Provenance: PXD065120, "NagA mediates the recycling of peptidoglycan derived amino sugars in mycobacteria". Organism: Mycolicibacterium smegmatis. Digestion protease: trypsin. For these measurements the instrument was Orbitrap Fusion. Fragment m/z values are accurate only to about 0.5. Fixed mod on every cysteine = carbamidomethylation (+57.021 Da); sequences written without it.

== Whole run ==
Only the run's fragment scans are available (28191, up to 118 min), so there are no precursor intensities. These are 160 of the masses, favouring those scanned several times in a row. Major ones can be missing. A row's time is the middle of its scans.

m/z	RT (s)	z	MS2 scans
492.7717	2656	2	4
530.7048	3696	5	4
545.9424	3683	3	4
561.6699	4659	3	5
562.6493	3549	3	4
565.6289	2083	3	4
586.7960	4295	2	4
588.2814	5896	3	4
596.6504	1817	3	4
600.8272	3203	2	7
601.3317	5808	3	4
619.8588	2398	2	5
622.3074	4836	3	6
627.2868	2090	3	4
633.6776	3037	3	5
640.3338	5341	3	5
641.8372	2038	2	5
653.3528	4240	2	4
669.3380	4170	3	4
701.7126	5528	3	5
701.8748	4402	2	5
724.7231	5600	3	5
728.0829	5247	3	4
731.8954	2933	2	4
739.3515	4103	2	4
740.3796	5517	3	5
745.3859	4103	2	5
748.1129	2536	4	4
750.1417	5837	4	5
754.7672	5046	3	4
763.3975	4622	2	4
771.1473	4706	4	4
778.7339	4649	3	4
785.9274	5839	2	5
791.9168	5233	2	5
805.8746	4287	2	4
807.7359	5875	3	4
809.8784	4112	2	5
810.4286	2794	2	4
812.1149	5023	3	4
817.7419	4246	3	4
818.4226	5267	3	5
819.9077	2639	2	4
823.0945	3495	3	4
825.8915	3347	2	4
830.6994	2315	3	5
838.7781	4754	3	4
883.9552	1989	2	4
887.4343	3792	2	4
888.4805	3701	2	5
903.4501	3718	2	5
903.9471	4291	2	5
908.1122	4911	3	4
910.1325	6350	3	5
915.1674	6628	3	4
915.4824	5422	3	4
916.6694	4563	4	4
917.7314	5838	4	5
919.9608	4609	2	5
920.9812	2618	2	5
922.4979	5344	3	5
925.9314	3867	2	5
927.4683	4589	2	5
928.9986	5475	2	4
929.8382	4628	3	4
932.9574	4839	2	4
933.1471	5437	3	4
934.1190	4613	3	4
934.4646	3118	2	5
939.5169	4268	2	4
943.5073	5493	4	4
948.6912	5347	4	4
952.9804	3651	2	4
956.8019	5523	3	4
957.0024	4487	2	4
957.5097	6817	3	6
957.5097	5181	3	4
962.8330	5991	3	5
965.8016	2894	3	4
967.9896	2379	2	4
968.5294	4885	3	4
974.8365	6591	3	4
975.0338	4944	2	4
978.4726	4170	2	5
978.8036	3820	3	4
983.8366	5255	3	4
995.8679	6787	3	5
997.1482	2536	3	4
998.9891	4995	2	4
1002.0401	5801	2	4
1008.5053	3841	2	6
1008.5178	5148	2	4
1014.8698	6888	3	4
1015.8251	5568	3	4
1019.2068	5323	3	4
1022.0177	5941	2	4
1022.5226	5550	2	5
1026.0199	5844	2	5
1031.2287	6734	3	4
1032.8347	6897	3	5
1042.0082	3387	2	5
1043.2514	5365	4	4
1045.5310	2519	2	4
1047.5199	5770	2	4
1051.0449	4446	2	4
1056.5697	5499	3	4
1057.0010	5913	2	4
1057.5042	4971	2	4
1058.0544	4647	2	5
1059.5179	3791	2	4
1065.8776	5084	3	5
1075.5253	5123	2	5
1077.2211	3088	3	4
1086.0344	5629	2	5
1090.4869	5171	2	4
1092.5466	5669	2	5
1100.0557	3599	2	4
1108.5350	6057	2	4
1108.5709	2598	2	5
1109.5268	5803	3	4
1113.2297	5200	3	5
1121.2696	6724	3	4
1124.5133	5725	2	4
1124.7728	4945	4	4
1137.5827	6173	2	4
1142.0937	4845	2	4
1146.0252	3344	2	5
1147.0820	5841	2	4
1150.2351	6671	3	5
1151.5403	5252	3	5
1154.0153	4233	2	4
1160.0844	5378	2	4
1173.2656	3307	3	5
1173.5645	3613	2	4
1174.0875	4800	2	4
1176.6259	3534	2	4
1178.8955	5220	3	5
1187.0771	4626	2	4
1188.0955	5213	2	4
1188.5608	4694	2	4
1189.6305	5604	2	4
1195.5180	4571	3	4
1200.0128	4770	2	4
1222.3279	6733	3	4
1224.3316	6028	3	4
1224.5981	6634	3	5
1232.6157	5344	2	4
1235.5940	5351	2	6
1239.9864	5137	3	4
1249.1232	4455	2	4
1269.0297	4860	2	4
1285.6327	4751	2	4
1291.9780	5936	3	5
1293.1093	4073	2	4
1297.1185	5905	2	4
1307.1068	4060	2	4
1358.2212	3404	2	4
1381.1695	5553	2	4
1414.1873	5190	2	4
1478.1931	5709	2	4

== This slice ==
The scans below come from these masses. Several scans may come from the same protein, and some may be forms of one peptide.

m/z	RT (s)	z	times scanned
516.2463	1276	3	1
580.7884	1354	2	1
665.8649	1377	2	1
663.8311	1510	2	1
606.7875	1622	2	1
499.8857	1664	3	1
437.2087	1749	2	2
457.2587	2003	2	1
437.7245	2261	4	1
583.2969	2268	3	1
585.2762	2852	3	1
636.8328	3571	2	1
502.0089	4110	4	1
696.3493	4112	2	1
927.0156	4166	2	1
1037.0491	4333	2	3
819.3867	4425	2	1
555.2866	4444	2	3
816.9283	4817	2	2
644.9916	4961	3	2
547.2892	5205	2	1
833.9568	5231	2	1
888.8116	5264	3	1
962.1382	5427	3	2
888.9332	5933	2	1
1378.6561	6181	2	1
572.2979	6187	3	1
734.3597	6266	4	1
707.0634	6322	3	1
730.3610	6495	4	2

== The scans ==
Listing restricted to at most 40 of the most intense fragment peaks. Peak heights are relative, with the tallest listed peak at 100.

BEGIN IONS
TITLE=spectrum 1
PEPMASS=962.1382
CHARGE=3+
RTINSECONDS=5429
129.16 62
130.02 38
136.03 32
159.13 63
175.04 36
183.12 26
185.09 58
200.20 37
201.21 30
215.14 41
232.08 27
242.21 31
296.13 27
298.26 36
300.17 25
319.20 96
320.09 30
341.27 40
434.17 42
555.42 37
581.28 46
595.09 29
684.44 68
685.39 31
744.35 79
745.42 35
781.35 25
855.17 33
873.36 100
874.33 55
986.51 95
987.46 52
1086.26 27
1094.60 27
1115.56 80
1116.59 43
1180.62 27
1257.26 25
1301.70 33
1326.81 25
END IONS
Putative peptide: KIVTIEPSLSTEGNNWEIEYFDSGR
Conf.: 0.99
Alternative assignments: -
Fragment assignments: immonium Y at 136.03 | immonium W at 159.13 | y1+ at 175.04 | y2-NH3+ at 215.14 | y2+ at 232.08 | b2+ at 242.21 | y3+ at 319.20 | b3+ at 341.27 | y4+ at 434.17 | b5+ at 555.42 | y5+ at 581.28 | b6+ at 684.44 | b6+ isotope at 685.39 | y6+ at 744.35 | y6+ isotope at 745.42 | b7+ at 781.35 | y7+ at 873.36 | y7+ isotope at 874.33 | y8+ at 986.51 | y8+ isotope at 987.46 | y9+ at 1115.56 | y9+ isotope at 1116.59 | y10+ at 1301.70

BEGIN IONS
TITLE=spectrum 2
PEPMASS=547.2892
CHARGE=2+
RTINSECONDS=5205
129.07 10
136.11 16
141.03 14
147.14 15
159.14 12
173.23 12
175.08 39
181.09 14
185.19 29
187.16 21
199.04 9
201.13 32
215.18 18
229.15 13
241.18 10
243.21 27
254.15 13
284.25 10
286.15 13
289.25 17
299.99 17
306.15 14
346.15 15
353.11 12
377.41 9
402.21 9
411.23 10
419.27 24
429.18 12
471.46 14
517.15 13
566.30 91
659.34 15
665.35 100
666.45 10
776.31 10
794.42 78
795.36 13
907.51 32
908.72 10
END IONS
Putative peptide: ADLEVFLMR
Conf.: 0.99
Alternative assignments: -
Fragment assignments: a2+ at 159.14 | y1+ at 175.08 | b2+ at 187.16 | y2+ at 306.15 | y3-NH3+ at 402.21 | b4-H2O+ at 411.23 | y3+ at 419.27 | b4+ at 429.18 | y4+ at 566.30 | y5+ at 665.35 | y5+ isotope at 666.45 | y6+ at 794.42 | y6+ isotope at 795.36 | y7+ at 907.51

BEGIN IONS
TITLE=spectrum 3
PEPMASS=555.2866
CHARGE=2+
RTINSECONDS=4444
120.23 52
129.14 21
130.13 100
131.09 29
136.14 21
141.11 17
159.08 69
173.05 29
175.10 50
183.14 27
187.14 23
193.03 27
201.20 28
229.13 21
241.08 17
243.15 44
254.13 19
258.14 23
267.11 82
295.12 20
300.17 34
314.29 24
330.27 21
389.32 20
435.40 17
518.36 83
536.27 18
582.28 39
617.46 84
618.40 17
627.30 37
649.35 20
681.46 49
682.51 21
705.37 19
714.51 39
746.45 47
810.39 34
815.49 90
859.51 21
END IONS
Compared with scan 2, the neutral mass is about 15.99 Da heavier. Recurring here: that scan's b2+ and y1+. Moved by the same mass: that scan's y4+ to 582.28, y5+ to 681.46, y6+ to 810.39.
Putative peptide: ADLEVFLM[Oxidation]R
Conf.: 0.99
Alternative assignments: -
Fragment assignments: immonium F at 120.23 | a2+ at 159.08 | y1+ at 175.10 | b2+ at 187.14 | b3+ at 300.17 | y4+ at 582.28 | y5+ at 681.46 | y5+ isotope at 682.51 | y6+ at 810.39

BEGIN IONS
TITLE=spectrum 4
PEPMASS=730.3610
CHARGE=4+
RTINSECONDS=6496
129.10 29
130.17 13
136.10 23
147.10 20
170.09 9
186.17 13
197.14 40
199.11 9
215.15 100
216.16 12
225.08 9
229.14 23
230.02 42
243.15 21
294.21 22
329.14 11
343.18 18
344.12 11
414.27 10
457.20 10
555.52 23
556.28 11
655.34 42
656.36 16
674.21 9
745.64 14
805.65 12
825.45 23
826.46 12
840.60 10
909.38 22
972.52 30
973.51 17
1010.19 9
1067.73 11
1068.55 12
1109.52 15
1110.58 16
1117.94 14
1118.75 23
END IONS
Putative peptide: EIIDNVTDMAHFFYIHFGLPTYFK
Conf.: 0.99
Alternative assignments: -
Fragment assignments: y1-H2O+ at 129.10 | immonium Y at 136.10 | y1+ at 147.10 | a2+ at 215.15 | b2-H2O+ at 225.08 | y3++ at 229.14 | b2+ at 243.15 | y2+ at 294.21 | y3+ at 457.20 | y9++ at 555.52 | y5+ at 655.34 | y5+ isotope at 656.36 | y7+ at 825.45 | y7+ isotope at 826.46 | y13++ at 840.60 | y14++ at 909.38 | y8+ at 972.52 | y8+ isotope at 973.51 | y16++ at 1010.19 | y17++ at 1067.73 | y9+ at 1109.52 | y18++ at 1117.94

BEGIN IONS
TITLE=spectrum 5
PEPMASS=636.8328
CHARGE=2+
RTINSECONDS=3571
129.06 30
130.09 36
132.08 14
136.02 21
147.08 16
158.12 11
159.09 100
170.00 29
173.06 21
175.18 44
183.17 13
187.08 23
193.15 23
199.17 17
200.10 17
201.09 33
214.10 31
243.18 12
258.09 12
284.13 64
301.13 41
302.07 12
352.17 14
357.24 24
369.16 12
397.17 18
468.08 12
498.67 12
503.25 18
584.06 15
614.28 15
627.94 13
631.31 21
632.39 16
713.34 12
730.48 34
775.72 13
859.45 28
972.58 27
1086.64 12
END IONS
Putative peptide: WNIEVQENLK
Conf.: 0.99
Alternative assignments: -
Fragment assignments: y1-H2O+ at 129.06 | y1-NH3+ at 130.09 | y1+ at 147.08 | y2-NH3+ at 243.18 | b2-NH3+ at 284.13 | b2+ at 301.13 | y3-NH3+ at 357.24 | b3-NH3+ at 397.17 | y4+ at 503.25 | y5-NH3+ or a5+ at 614.28 | precursor-H2O++ at 627.94 | y5+ at 631.31 | y6-NH3+ at 713.34 | y6+ at 730.48 | y7+ at 859.45 | y8+ at 972.58 | y9+ at 1086.64

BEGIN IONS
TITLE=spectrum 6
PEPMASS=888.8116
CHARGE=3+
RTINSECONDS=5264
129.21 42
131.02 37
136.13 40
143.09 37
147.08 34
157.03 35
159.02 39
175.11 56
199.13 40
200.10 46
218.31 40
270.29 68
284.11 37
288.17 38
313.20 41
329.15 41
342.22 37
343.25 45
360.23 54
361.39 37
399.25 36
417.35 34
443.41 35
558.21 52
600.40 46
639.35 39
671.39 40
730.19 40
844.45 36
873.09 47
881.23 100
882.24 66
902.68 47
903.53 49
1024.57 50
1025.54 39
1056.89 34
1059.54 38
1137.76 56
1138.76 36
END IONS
Putative peptide: ASEEGSGIILTADGLILTNNHVVAAAK
Conf.: 0.90
Alternative assignments: -
Fragment assignments: a2+ at 131.02 | y1+ at 147.08 | b2+ at 159.02 | y2+ at 218.31 | b3+ at 288.17 | y4-H2O+ at 342.22 | y4+ at 360.23 | b4+ at 417.35 | y6+ at 558.21 | b9+ at 844.45 | y10+ at 1024.57 | y10+ isotope at 1025.54 | y11+ at 1137.76 | y11+ isotope at 1138.76

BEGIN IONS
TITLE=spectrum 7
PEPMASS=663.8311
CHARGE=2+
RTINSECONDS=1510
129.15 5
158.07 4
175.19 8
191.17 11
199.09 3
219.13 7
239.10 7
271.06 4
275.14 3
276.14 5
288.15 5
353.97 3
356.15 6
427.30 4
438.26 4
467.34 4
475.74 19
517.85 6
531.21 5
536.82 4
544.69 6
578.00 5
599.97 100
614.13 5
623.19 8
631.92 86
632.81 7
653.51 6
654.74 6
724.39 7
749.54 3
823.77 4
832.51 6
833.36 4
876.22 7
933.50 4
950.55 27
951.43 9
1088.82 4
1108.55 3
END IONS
Putative peptide: AFGTPEANQVHR
Conf.: 0.99
Alternative assignments: -
Fragment assignments: y1-NH3+ at 158.07 | y1+ at 175.19 | a2+ at 191.17 | b2+ at 219.13 | b3+ at 276.14 | y7++ at 427.30 | y8++ at 475.74 | y5+ at 653.51 | y6+ at 724.39 | y8-NH3+ at 933.50 | y8+ at 950.55 | y8+ isotope at 951.43 | y10+ at 1108.55

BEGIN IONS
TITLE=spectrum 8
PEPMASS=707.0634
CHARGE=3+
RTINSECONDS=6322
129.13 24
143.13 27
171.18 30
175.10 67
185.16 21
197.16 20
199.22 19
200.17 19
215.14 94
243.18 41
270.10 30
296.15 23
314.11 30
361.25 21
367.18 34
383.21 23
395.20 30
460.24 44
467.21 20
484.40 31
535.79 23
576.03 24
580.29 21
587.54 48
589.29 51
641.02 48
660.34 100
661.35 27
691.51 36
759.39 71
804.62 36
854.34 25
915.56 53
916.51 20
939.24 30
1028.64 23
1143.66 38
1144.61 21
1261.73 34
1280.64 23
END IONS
Putative peptide: ELAVVLITHDLGVVAEVADR
Conf.: 0.99
Alternative assignments: -
Fragment assignments: y1+ at 175.10 | a2+ at 215.14 | b2+ at 243.18 | b3-H2O+ at 296.15 | b3+ at 314.11 | y3+ at 361.25 | b4-H2O+ at 395.20 | y4+ at 460.24 | y5+ at 589.29 | y12++ at 641.02 | y6+ at 660.34 | y6+ isotope at 661.35 | y13++ at 691.51 | y7+ at 759.39 | y15++ at 804.62 | y16++ at 854.34 | y9+ or b18++ at 915.56 | y18++ at 939.24 | y10+ at 1028.64 | y11+ at 1143.66 | y11+ isotope at 1144.61 | b12+ at 1261.73 | y12+ at 1280.64

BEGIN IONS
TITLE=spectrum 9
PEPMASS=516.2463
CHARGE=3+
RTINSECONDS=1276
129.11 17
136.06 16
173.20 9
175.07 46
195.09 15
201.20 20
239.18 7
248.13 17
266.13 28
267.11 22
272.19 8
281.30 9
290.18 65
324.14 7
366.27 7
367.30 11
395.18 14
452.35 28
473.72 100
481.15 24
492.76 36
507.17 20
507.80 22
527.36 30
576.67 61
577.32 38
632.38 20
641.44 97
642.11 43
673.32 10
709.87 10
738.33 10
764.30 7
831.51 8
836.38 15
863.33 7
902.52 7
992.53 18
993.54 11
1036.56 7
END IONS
Putative peptide: AGHEVTVYERDDR
Conf.: 0.99
Alternative assignments: -
Fragment assignments: b2+ at 129.11 | immonium Y at 136.06 | y1+ at 175.07 | b3+ at 266.13 | y2-H2O+ at 272.19 | y4++ at 281.30 | y2+ at 290.18 | b4+ at 395.18 | y11+++ at 473.72 | y12+++ at 492.76 | y8++ at 527.36 | y9++ at 576.67 | y10-H2O++ at 632.38 | y10++ at 641.44 | y5-NH3+ at 673.32 | y11++ at 709.87 | y12++ at 738.33 | y6-NH3+ at 836.38 | y8-NH3+ at 1036.56

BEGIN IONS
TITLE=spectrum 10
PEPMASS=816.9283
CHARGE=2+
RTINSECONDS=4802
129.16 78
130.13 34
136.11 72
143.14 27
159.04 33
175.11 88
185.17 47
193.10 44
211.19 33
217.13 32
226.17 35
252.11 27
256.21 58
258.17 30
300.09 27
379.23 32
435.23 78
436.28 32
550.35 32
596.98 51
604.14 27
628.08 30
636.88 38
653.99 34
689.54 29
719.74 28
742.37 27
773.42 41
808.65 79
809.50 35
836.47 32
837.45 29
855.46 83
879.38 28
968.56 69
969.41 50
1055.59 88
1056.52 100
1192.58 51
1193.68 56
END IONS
Putative peptide: AALANHSLSFADFLR
Conf.: 0.99
Alternative assignments: -
Fragment assignments: b2+ at 143.14 | y1+ at 175.11 | b3+ at 256.21 | y3+ at 435.23 | y3+ isotope at 436.28 | y4+ at 550.35 | y10++ at 596.98 | y11++ at 653.99 | y12++ at 689.54 | y7+ at 855.46 | y8+ at 968.56 | y8+ isotope at 969.41 | y9+ at 1055.59 | y10+ at 1192.58

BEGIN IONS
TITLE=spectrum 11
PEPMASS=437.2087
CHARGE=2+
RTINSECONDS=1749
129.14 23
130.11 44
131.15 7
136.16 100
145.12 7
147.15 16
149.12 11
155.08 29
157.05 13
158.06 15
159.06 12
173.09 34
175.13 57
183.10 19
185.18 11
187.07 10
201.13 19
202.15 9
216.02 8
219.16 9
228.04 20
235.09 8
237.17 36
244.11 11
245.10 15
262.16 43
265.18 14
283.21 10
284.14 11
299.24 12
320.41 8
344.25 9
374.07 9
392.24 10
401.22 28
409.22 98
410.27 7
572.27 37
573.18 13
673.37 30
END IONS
Putative peptide: EATYFSR
Conf.: 0.99
Alternative assignments: -
Fragment assignments: immonium Y at 136.16 | y1-H2O+ at 157.05 | y1-NH3+ at 158.06 | a2+ at 173.09 | y1+ at 175.13 | b2-H2O+ at 183.10 | b2+ at 201.13 | y2-H2O+ at 244.11 | y2-NH3+ at 245.10 | y2+ at 262.16 | b3-H2O+ at 284.14 | y3-NH3+ at 392.24 | y3+ at 409.22 | y3+ isotope at 410.27 | y4+ at 572.27 | y4+ isotope at 573.18 | y5+ at 673.37

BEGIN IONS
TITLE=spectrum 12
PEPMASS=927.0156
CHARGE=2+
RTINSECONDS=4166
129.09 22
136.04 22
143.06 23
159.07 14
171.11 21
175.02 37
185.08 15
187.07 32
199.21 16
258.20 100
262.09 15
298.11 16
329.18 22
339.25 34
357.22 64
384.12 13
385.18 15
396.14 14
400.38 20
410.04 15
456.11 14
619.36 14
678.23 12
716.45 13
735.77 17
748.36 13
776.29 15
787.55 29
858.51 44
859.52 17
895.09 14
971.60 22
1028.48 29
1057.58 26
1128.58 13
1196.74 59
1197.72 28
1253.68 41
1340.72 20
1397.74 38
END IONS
Putative peptide: SVAVVGSGPAGLAAAQQLTR
Conf.: 0.99
Alternative assignments: -
Fragment assignments: a2+ at 159.07 | y1+ at 175.02 | b2+ at 187.07 | b3+ at 258.20 | a4+ at 329.18 | b4-H2O+ at 339.25 | b4+ at 357.22 | y6+ at 716.45 | y7+ at 787.55 | y8+ at 858.51 | y8+ isotope at 859.52 | y9+ at 971.60 | y10+ at 1028.48 | y12+ at 1196.74 | y12+ isotope at 1197.72 | y13+ at 1253.68 | y14+ at 1340.72 | y15+ at 1397.74

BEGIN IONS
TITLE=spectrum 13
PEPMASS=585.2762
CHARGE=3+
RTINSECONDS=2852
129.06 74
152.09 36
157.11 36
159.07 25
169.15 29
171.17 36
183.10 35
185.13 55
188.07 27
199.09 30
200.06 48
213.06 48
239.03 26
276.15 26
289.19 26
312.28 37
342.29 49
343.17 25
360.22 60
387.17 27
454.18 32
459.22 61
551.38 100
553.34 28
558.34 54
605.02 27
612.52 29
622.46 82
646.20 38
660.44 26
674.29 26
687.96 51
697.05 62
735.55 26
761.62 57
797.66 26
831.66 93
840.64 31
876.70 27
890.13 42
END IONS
Putative peptide: AQSEDPEDFIAPAAHR
Conf.: 0.90
Alternative assignments: -
Fragment assignments: b2+ at 200.06 | y5++ at 276.15 | y2+ at 312.28 | y4+ at 454.18 | y5+ at 551.38 | y11++ at 612.52 | y6+ at 622.46 | y7+ at 735.55

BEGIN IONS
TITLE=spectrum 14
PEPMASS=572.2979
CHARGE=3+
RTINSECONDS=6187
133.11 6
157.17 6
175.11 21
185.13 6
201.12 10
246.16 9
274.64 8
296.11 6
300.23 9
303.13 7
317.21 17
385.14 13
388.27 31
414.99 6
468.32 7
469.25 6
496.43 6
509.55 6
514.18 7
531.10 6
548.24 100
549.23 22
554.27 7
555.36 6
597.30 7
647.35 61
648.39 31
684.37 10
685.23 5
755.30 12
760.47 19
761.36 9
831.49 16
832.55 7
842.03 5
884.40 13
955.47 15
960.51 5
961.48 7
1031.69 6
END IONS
Putative peptide: LGVDEGLAEALVCAAAR
Conf.: 0.99
Alternative assignments: -
Fragment assignments: y1-H2O+ at 157.17 | y1+ at 175.11 | y2+ at 246.16 | y5++ at 274.64 | y3-NH3+ at 300.23 | y3+ at 317.21 | b4+ at 385.14 | y4+ at 388.27 | b5+ at 514.18 | y5+ at 548.24 | y5+ isotope at 549.23 | y6+ at 647.35 | y6+ isotope at 648.39 | b7+ at 684.37 | b7+ isotope at 685.23 | b8+ at 755.30 | y7+ at 760.47 | y7+ isotope at 761.36 | y8+ at 831.49 | y8+ isotope at 832.55 | b9+ at 884.40 | b10+ at 955.47 | y9+ at 960.51

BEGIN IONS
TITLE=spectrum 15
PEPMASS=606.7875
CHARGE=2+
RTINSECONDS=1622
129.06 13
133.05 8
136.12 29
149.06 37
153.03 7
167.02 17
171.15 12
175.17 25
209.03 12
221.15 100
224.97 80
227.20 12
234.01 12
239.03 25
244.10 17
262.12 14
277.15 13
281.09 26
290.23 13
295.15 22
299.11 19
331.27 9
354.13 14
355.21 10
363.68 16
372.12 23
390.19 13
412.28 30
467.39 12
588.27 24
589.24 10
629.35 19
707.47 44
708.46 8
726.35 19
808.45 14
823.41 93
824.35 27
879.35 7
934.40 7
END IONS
Putative peptide: CTQPPPLEDR
Conf.: 0.99
Alternative assignments: -
Fragment assignments: a1+ at 133.05 | y1+ at 175.17 | b2-H2O+ at 244.10 | b2+ at 262.12 | y2+ at 290.23 | y6++ at 363.68 | b3-H2O+ at 372.12 | b3+ at 390.19 | y7++ at 412.28 | y5+ at 629.35 | y6+ at 726.35 | y7+ at 823.41 | y7+ isotope at 824.35 | y8-NH3+ at 934.40

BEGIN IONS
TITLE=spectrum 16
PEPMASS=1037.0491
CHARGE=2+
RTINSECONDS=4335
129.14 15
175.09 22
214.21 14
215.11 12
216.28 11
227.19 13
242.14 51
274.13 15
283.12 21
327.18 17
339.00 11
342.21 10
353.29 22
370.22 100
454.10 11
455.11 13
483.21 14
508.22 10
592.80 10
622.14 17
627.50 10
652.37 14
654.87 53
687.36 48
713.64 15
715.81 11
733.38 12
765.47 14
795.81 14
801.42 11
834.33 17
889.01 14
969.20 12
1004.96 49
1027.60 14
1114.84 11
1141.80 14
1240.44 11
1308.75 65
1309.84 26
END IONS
Putative peptide: LQQIPGQPPSLLNPPTGCR
Conf.: 0.99
Alternative assignments: -
Fragment assignments: y1+ at 175.09 | a2+ at 214.21 | b2+ at 242.14 | a3+ at 342.21 | b3-NH3+ at 353.29 | b3+ at 370.22 | b4+ at 483.21 | y12++ at 654.87 | y6+ at 687.36 | b7+ at 765.47 | y7+ at 801.42 | y9+ at 1027.60 | y12+ at 1308.75 | y12+ isotope at 1309.84

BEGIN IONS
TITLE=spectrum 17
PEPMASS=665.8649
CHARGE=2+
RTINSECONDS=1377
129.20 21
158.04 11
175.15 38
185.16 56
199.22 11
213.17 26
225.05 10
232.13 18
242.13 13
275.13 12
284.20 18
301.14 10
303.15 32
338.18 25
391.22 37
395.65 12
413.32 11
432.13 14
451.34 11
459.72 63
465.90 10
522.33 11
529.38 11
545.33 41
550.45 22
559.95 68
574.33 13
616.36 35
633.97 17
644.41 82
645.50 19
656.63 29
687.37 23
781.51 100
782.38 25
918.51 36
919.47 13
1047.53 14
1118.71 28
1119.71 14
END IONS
Putative peptide: VIAEHHVLEAGR
Conf.: 0.99
Alternative assignments: -
Fragment assignments: y1-NH3+ at 158.04 | y1+ at 175.15 | a2+ at 185.16 | b2+ at 213.17 | y2+ at 232.13 | b3+ at 284.20 | y3+ at 303.15 | y7++ at 391.22 | b4+ at 413.32 | y4+ at 432.13 | y8++ at 459.72 | a5+ at 522.33 | y5+ at 545.33 | b5+ or b10++ at 550.45 | y10++ at 559.95 | y11++ at 616.36 | y6+ at 644.41 | y6+ isotope at 645.50 | b6+ at 687.37 | y7+ at 781.51 | y7+ isotope at 782.38 | y8+ at 918.51 | y8+ isotope at 919.47 | y9+ at 1047.53 | y10+ at 1118.71 | y10+ isotope at 1119.71

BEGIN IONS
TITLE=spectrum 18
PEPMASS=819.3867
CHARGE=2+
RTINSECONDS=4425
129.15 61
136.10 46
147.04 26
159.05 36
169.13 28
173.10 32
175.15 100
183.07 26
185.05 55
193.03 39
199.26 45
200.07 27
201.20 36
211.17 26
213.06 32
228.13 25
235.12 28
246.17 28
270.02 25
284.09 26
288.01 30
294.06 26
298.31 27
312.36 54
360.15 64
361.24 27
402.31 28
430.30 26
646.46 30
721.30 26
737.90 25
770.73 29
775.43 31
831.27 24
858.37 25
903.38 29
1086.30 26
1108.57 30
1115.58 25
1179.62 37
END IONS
Putative peptide: VLM[Oxidation]VAWM[Oxidation]DDDALAR
Conf.: 0.99
Alternative assignments: -
Fragment assignments: immonium W at 159.05 | y1+ at 175.15 | a2+ at 185.05 | b2+ at 213.06 | y2-H2O+ at 228.13 | y2+ at 246.17 | b3+ at 360.15 | y4+ at 430.30 | y7+ at 775.43 | y9+ at 1108.57 | y10+ at 1179.62

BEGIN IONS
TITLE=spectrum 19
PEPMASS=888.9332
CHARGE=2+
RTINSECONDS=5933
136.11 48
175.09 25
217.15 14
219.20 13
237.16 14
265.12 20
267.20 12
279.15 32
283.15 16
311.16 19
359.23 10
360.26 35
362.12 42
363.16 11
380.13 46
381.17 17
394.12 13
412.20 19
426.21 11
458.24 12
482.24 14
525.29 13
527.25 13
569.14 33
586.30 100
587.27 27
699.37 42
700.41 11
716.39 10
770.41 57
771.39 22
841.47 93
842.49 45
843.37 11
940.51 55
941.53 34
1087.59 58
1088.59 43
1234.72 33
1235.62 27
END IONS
Putative peptide: YDTYFFVAALPEGQR
Conf.: 0.99
Alternative assignments: -
Fragment assignments: y1+ at 175.09 | b2+ at 279.15 | y3+ at 360.26 | b3-H2O+ at 362.12 | b3-H2O+ isotope at 363.16 | b3+ at 380.13 | b3+ isotope at 381.17 | y8-H2O++ at 412.20 | b4-H2O+ at 525.29 | y5+ at 586.30 | y5+ isotope at 587.27 | y6+ at 699.37 | y6+ isotope at 700.41 | y7+ at 770.41 | y7+ isotope at 771.39 | y8+ at 841.47 | y8+ isotope at 842.49 | y9+ at 940.51 | y9+ isotope at 941.53 | y10+ at 1087.59 | y10+ isotope at 1088.59 | y11+ at 1234.72 | y11+ isotope at 1235.62

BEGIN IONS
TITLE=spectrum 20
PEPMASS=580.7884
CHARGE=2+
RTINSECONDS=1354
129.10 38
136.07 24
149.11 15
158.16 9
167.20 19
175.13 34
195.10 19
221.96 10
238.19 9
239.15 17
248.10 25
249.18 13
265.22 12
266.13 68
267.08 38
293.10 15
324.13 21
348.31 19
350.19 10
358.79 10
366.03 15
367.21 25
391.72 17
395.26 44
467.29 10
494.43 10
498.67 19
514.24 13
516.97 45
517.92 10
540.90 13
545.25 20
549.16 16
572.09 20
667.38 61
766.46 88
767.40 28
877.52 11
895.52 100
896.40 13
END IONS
Compared with scan 9, the neutral mass is about 386.15 Da lighter. Recurring here: that scan's b2+, b3+, b4+ and y1+. Moved by the same mass, divided by the ion's charge: scan 9's y11++ to 516.97 (y8++ here), y12++ to 545.25 (y9++ here).
Putative peptide: AGHEVTVYER
Conf.: 0.99
Alternative assignments: -
Fragment assignments: b2+ at 129.10 | immonium Y at 136.07 | y1-NH3+ at 158.16 | y1+ at 175.13 | a3+ at 238.19 | b3-H2O+ at 248.10 | b3+ at 266.13 | a4+ at 367.21 | b4+ at 395.26 | y3+ at 467.29 | y8++ at 516.97 | y9++ at 545.25 | precursor-H2O++ at 572.09 | y5+ at 667.38 | y6+ at 766.46 | y6+ isotope at 767.40 | y7-H2O+ at 877.52 | y7+ at 895.52 | y7+ isotope at 896.40

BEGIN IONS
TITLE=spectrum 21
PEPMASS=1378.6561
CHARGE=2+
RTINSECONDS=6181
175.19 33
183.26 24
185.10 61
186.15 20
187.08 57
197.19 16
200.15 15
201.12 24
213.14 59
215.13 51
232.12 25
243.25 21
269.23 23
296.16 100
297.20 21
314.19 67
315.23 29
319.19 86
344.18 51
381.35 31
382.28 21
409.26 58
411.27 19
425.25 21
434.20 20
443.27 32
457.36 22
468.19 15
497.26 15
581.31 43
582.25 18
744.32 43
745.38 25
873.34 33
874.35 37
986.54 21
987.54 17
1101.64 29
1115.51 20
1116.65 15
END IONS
Against scan 1, the neutral mass is about 128.10 Da lighter. Shared peaks include scan 1's y2+, y3+, y4+, y5+, y6+, y7+, y8+ and y9+. Shifted by that mass: scan 1's b3+ to 213.14 (b2+ here).
Putative peptide: IVTIEPSLSTEGNNWEIEYFDSGR
Conf.: 0.90
Alternative assignments: -
Fragment assignments: y1+ at 175.19 | a2+ at 185.10 | b2+ at 213.14 | y2-NH3+ at 215.13 | y2+ at 232.12 | b3-H2O+ at 296.16 | b3+ at 314.19 | y3+ at 319.19 | b4-H2O+ at 409.26 | y4+ at 434.20 | y5+ at 581.31 | y5+ isotope at 582.25 | y6+ at 744.32 | y6+ isotope at 745.38 | y7+ at 873.34 | y8+ at 986.54 | y8+ isotope at 987.54 | y9+ at 1115.51 | y9+ isotope at 1116.65

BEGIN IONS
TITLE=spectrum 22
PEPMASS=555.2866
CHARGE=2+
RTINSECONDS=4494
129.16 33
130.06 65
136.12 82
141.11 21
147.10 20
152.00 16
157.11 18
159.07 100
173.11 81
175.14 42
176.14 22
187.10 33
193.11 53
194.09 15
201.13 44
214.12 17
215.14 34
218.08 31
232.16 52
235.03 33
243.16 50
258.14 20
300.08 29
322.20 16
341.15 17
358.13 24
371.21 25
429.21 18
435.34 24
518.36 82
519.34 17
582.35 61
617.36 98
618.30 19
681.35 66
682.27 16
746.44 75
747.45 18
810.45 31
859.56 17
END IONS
Same precursor as scan 3. Shared peaks include that scan's b2+, b3+, y1+, y4+, y5+ and y6+.
Putative peptide: ADLEVFLM[Oxidation]R
Conf.: 0.99
Alternative assignments: -
Fragment assignments: y1-H2O+ at 157.11 | a2+ at 159.07 | y1+ at 175.14 | b2+ at 187.10 | b3+ at 300.08 | y2+ at 322.20 | y5++ at 341.15 | b4+ at 429.21 | y3+ at 435.34 | y4+ at 582.35 | y5+ at 681.35 | y5+ isotope at 682.27 | y6+ at 810.45

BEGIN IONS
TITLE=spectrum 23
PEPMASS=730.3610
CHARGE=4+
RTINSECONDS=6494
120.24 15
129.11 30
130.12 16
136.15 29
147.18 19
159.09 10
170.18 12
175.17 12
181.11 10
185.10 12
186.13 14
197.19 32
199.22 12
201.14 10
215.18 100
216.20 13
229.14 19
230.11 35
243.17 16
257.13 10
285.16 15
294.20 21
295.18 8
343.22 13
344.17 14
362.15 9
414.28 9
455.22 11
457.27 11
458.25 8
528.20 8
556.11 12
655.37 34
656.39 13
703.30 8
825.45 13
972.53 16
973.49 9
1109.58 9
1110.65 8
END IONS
Same precursor as scan 4 and at about the same time. Recurring here: that scan's y1+, y2+, y3+, y3++, y5+, y7+, y8+ and y9+.
Putative peptide: EIIDNVTDMAHFFYIHFGLPTYFK
Conf.: 0.90
Alternative assignments: -
Fragment assignments: immonium F at 120.24 | y1-H2O+ at 129.11 | immonium Y at 136.15 | y1+ at 147.18 | a2+ at 215.18 | y3++ at 229.14 | b2+ at 243.17 | y2+ at 294.20 | y3+ at 457.27 | y5+ at 655.37 | y7+ at 825.45 | y8+ at 972.53 | y8+ isotope at 973.49 | y9+ at 1109.58 | y9+ isotope at 1110.65

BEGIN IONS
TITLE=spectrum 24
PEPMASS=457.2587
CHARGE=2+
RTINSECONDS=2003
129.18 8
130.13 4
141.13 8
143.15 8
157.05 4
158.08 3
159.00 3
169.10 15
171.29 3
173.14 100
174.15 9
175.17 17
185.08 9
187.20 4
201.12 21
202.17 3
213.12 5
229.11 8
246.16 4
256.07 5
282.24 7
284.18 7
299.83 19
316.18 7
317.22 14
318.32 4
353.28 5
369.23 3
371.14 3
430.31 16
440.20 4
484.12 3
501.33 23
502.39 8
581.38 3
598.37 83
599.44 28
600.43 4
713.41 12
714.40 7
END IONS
Putative peptide: SLDPAIAAR
Conf.: 0.99
Alternative assignments: -
Fragment assignments: y1-H2O+ at 157.05 | a2+ at 173.14 | y1+ at 175.17 | b2+ at 201.12 | y2-NH3+ at 229.11 | y2+ at 246.16 | y6++ at 299.83 | b3+ at 316.18 | y3+ at 317.22 | y4+ at 430.31 | y5+ at 501.33 | y5+ isotope at 502.39 | y6-NH3+ at 581.38 | y6+ at 598.37 | y6+ isotope at 599.44 | y7+ at 713.41 | y7+ isotope at 714.40

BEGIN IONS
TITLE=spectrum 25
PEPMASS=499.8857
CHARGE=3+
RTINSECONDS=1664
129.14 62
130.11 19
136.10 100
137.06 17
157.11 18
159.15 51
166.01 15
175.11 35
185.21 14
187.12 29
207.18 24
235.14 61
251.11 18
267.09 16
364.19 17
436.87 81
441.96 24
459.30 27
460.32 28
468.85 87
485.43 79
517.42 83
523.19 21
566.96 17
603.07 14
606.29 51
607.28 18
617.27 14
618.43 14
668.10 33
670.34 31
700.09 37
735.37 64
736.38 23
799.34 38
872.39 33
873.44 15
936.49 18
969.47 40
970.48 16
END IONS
Putative peptide: VSDYPHEFSGGM[Oxidation]R
Conf.: 0.99
Alternative assignments: -
Fragment assignments: immonium Y at 136.10 | y1-H2O+ at 157.11 | a2+ at 159.15 | y1+ at 175.11 | b2+ at 187.12 | y8++ at 468.85 | y9++ at 517.42 | y5+ at 523.19 | y6+ at 670.34 | y12++ at 700.09 | y7+ at 799.34 | y8+ at 936.49

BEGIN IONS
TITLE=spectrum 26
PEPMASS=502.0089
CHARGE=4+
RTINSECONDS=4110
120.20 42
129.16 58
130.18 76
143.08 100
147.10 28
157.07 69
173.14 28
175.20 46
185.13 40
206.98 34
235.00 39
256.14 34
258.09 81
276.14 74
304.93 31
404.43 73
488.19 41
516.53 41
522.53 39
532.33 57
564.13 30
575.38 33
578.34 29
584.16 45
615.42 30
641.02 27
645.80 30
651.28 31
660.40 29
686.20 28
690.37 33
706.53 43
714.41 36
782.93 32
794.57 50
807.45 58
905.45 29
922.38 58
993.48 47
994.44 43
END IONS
Relative to scan 10, the neutral mass is about 372.16 Da heavier. Recurring here: that scan's b2+ and b3+. Moved by the same mass, divided by the ion's charge: scan 10's y3+ to 807.45 (y6+ here), y4+ to 922.38 (y7+ here), y10++ to 782.93 (y13++ here).
Putative peptide: AALANHSLSFADFLRDEK
Conf.: 0.99
Alternative assignments: -
Fragment assignments: immonium F at 120.20 | b2+ at 143.08 | y1+ at 147.10 | b3+ at 256.14 | y2+ at 276.14 | y13+++ at 522.53 | b6+ at 578.34 | y15+++ at 584.16 | y17+++ at 645.80 | y5+ at 660.40 | y12++ at 714.41 | y13++ at 782.93 | y6+ at 807.45 | y7-NH3+ at 905.45 | y7+ at 922.38 | y8+ at 993.48

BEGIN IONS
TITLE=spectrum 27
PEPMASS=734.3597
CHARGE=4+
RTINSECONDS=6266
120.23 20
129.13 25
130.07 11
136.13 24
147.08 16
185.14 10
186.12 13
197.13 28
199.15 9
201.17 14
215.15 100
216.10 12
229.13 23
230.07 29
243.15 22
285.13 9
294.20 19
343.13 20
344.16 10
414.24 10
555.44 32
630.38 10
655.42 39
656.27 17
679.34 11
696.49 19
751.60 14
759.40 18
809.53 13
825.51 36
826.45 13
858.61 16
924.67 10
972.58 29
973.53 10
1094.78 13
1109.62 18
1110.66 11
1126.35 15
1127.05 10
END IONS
Compared with scan 4, this peptide measures about 15.99 Da heavier. Shared peaks include that scan's y1+, y2+, y3++, y5+, y7+, y8+, y9+ and y9++. Shifted by that mass, divided by the ion's charge: that scan's y18++ to 1126.35.
Putative peptide: EIIDNVTDM[Oxidation]AHFFYIHFGLPTYFK
Conf.: 0.90
Alternative assignments: -
Fragment assignments: immonium F at 120.23 | y1-H2O+ at 129.13 | immonium Y at 136.13 | y1+ at 147.08 | a2+ at 215.15 | y3++ at 229.13 | b2+ at 243.15 | y2+ at 294.20 | y9++ at 555.44 | y15+++ at 630.38 | y5+ at 655.42 | y5+ isotope at 656.27 | y16+++ at 679.34 | y7+ at 825.51 | y7+ isotope at 826.45 | y8+ at 972.58 | y8+ isotope at 973.53 | y9+ at 1109.62 | y9+ isotope at 1110.66 | y18++ at 1126.35

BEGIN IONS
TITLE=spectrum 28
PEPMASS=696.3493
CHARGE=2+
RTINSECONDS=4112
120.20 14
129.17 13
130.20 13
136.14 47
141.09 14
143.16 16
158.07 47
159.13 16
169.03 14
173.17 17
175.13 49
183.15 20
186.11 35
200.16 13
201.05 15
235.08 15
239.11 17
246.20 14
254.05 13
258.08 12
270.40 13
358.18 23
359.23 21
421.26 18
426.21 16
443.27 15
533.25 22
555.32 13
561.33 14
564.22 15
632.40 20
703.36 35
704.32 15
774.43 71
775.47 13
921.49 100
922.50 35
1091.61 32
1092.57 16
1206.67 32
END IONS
Putative peptide: NADGLFAAVTQER
Conf.: 0.99
Alternative assignments: -
Fragment assignments: immonium F at 120.20 | a2+ at 158.07 | b2-NH3+ at 169.03 | y1+ at 175.13 | b2+ at 186.11 | b4+ at 358.18 | a5+ at 443.27 | y4+ at 533.25 | y5+ at 632.40 | y6+ at 703.36 | y6+ isotope at 704.32 | y7+ at 774.43 | y7+ isotope at 775.47 | y8+ at 921.49 | y8+ isotope at 922.50 | y10+ at 1091.61 | y10+ isotope at 1092.57 | y11+ at 1206.67

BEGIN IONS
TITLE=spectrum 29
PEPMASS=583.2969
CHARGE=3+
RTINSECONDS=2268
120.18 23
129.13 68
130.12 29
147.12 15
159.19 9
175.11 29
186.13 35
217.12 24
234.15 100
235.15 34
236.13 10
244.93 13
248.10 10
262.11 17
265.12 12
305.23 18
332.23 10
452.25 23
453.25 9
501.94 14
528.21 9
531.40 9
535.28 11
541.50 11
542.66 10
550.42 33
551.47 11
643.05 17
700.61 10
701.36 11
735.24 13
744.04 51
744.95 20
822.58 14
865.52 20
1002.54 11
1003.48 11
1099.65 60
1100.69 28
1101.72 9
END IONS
Putative peptide: NFSDGKPHSVNIFGTK
Conf.: 0.99
Alternative assignments: -
Fragment assignments: immonium F at 120.18 | y1-H2O+ at 129.13 | y1+ at 147.12 | b3++ at 175.11 | a2+ at 234.15 | y2+ at 248.10 | b2+ at 262.11 | y3+ at 305.23 | b3-NH3+ at 332.23 | y4+ at 452.25 | y4+ isotope at 453.25 | y9++ at 501.94 | b10++ at 535.28 | y10-H2O++ at 541.50 | y10++ at 550.42 | y12++ at 643.05 | y13++ at 700.61 | y14++ at 744.04 | y8+ at 865.52 | y9+ at 1002.54 | y10+ at 1099.65 | y10+ isotope at 1100.69

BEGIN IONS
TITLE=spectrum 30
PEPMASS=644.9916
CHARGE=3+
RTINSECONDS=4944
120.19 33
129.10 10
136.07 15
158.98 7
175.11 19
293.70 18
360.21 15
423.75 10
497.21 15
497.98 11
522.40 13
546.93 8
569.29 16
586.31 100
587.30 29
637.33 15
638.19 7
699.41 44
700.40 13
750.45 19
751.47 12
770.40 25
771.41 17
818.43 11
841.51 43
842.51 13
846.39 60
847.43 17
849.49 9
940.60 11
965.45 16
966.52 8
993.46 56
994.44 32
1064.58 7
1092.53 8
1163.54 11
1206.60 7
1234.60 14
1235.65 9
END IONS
Against scan 19, this peptide measures about 156.10 Da heavier. The peaks in common include scan 19's y1+, y3+, y5+, y7+, y8+ and y9+.
Putative peptide: RYDTYFFVAALPEGQR
Conf.: 0.99
Alternative assignments: -
Fragment assignments: immonium F at 120.19 | a1+ at 129.10 | immonium Y at 136.07 | y1+ at 175.11 | y5++ at 293.70 | y3+ at 360.21 | b6++ at 423.75 | b7++ at 497.21 | b8++ at 546.93 | y5-NH3+ at 569.29 | y5+ at 586.31 | y5+ isotope at 587.30 | y7+ at 770.40 | a6+ at 818.43 | y8+ at 841.51 | y8+ isotope at 842.51 | b6+ at 846.39 | b6+ isotope at 847.43 | y9+ at 940.60 | a7+ at 965.45 | b7+ at 993.46 | b7+ isotope at 994.44 | a8+ at 1064.58 | b8+ at 1092.53 | b9+ at 1163.54 | a10+ at 1206.60 | b10+ or y11+ at 1234.60

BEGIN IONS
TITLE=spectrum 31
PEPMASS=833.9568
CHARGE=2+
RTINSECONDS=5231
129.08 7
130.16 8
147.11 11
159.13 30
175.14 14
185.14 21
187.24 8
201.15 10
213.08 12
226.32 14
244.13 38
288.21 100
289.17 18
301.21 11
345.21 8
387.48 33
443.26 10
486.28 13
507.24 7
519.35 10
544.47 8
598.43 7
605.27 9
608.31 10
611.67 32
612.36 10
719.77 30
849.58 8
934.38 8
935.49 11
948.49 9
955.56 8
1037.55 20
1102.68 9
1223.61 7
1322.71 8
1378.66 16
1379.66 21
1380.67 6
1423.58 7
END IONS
Putative peptide: ADLLRPWANWVTPK
Conf.: 0.90
Alternative assignments: -
Fragment assignments: y1-H2O+ at 129.08 | y1-NH3+ at 130.16 | y1+ at 147.11 | b2+ at 187.24 | y2-H2O+ at 226.32 | y2+ at 244.13 | y3+ at 345.21 | b9++ at 519.35 | y5-H2O+ or b10++ at 612.36 | b9+ at 1037.55 | b10+ at 1223.61 | b11+ at 1322.71 | b12+ at 1423.58

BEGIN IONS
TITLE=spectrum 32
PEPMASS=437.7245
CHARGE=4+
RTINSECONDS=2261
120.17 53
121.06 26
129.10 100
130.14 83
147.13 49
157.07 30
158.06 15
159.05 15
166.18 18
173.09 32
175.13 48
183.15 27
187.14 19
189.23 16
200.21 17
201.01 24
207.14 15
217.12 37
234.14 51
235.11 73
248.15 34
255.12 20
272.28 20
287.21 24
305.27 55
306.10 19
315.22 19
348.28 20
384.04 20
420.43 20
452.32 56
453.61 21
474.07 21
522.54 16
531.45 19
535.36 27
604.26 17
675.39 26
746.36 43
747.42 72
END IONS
The same neutral mass as scan 29, in a different charge state and at about the same time. Recurring here: scan 29's b10++, y1+, y2+, y3+ and y4+.
Putative peptide: NFSDGKPHSVNIFGTK
Conf.: 0.90
Alternative assignments: -
Fragment assignments: immonium F at 120.17 | y1-H2O+ at 129.10 | y1+ at 147.13 | a2+ at 234.14 | y2+ at 248.15 | y3-H2O+ at 287.21 | y3+ at 305.27 | y4+ at 452.32 | b10++ at 535.36 | b7+ at 746.36

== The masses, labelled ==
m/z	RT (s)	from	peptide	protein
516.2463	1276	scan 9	AGHEVTVYERDDR	Glutamate synthase, NADH/nadph, small subunit (A0QXA2)
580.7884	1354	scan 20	AGHEVTVYER	Glutamate synthase, NADH/nadph, small subunit (A0QXA2)
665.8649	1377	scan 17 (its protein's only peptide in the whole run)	VIAEHHVLEAGR	Transcriptional regulator, GntR family protein, putative (A0R6R0) (rests on one peptide)
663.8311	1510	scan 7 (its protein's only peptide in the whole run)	AFGTPEANQVHR	Enoyl-CoA hydratase (A0QS88) (rests on one peptide)
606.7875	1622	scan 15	CTQPPPLEDR	Oligopeptide/dipeptide ABC transporter, ATPase subunit (I7F683)
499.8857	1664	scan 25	VSDYPHEFSGGM[Oxidation]R	Oligopeptide/dipeptide ABC transporter, ATPase subunit (I7F683)
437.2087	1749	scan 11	EATYFSR	hisI
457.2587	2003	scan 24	SLDPAIAAR	hisI
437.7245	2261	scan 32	NFSDGKPHSVNIFGTK	kshA
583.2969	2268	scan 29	NFSDGKPHSVNIFGTK	kshA
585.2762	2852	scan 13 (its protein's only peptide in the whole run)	AQSEDPEDFIAPAAHR	MSMEG_6921 (rests on one peptide)
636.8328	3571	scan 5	WNIEVQENLK	kshA
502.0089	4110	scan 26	AALANHSLSFADFLRDEK	NUDIX hydrolase (I7FIX8)
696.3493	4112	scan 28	NADGLFAAVTQER	hisI
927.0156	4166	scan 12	SVAVVGSGPAGLAAAQQLTR	Glutamate synthase, NADH/nadph, small subunit (A0QXA2)
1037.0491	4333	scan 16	LQQIPGQPPSLLNPPTGCR	Oligopeptide/dipeptide ABC transporter, ATPase subunit (I7F683)
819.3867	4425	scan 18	VLM[Oxidation]VAWM[Oxidation]DDDALAR	hisI
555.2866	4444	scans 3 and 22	ADLEVFLM[Oxidation]R	NUDIX hydrolase (I7FIX8)
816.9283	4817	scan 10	AALANHSLSFADFLR	NUDIX hydrolase (I7FIX8)
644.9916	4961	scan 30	RYDTYFFVAALPEGQR	NUDIX hydrolase (I7FIX8)
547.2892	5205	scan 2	ADLEVFLMR	NUDIX hydrolase (I7FIX8)
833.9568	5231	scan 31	ADLLRPWANWVTPK	NUDIX hydrolase (I7FIX8)
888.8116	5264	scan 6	ASEEGSGIILTADGLILTNNHVVAAAK	Peptidase S1 and S6, chymotrypsin/Hap (A0R3I6)
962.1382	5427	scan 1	KIVTIEPSLSTEGNNWEIEYFDSGR	NUDIX hydrolase (I7FIX8)
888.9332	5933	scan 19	YDTYFFVAALPEGQR	NUDIX hydrolase (I7FIX8)
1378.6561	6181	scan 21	IVTIEPSLSTEGNNWEIEYFDSGR	NUDIX hydrolase (I7FIX8)
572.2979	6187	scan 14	LGVDEGLAEALVCAAAR	NUDIX hydrolase (I7FIX8)
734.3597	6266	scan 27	EIIDNVTDM[Oxidation]AHFFYIHFGLPTYFK	kshA
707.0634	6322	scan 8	ELAVVLITHDLGVVAEVADR	Oligopeptide/dipeptide ABC transporter, ATPase subunit (I7F683)
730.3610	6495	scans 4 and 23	EIIDNVTDMAHFFYIHFGLPTYFK	kshA

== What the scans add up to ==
- Scans 1, 2, 3, 10, 14, 19, 21, 22, 26, 30 and 31: 9 peptides of NUDIX hydrolase (MSMEI_1017, I7FIX8). These scans cover residues 26-34, 76-92, 126-143, 148-161, 167-182 and 237-261 of its 273 residues.
- Scans 4, 5, 23, 27, 29 and 32: 3 peptides of 3-ketosteroid-9-alpha-monooxygenase, oxygenase component (kshA, A0R4R3). These scans cover residues 32-47, 169-192 and 362-371 of its 383 residues.
- Scans 8, 15, 16 and 25: 4 peptides of Oligopeptide/dipeptide ABC transporter, ATPase subunit (MSMEI_0624, I7F683). These scans cover residues 148-160, 205-224, 269-287 and 299-308 of its 328 residues.
- Scans 9, 12 and 20: 3 peptides of Glutamate synthase, NADH/nadph, small subunit (MSMEG_3226, A0QXA2). These scans cover residues 156-188 of its 500 residues.
- Scans 11, 18, 24 and 28: 4 peptides of Phosphoribosyl-AMP cyclohydrolase (hisI, A0QX88). These scans cover residues 2-10, 14-26, 31-44 and 50-56 of its 115 residues.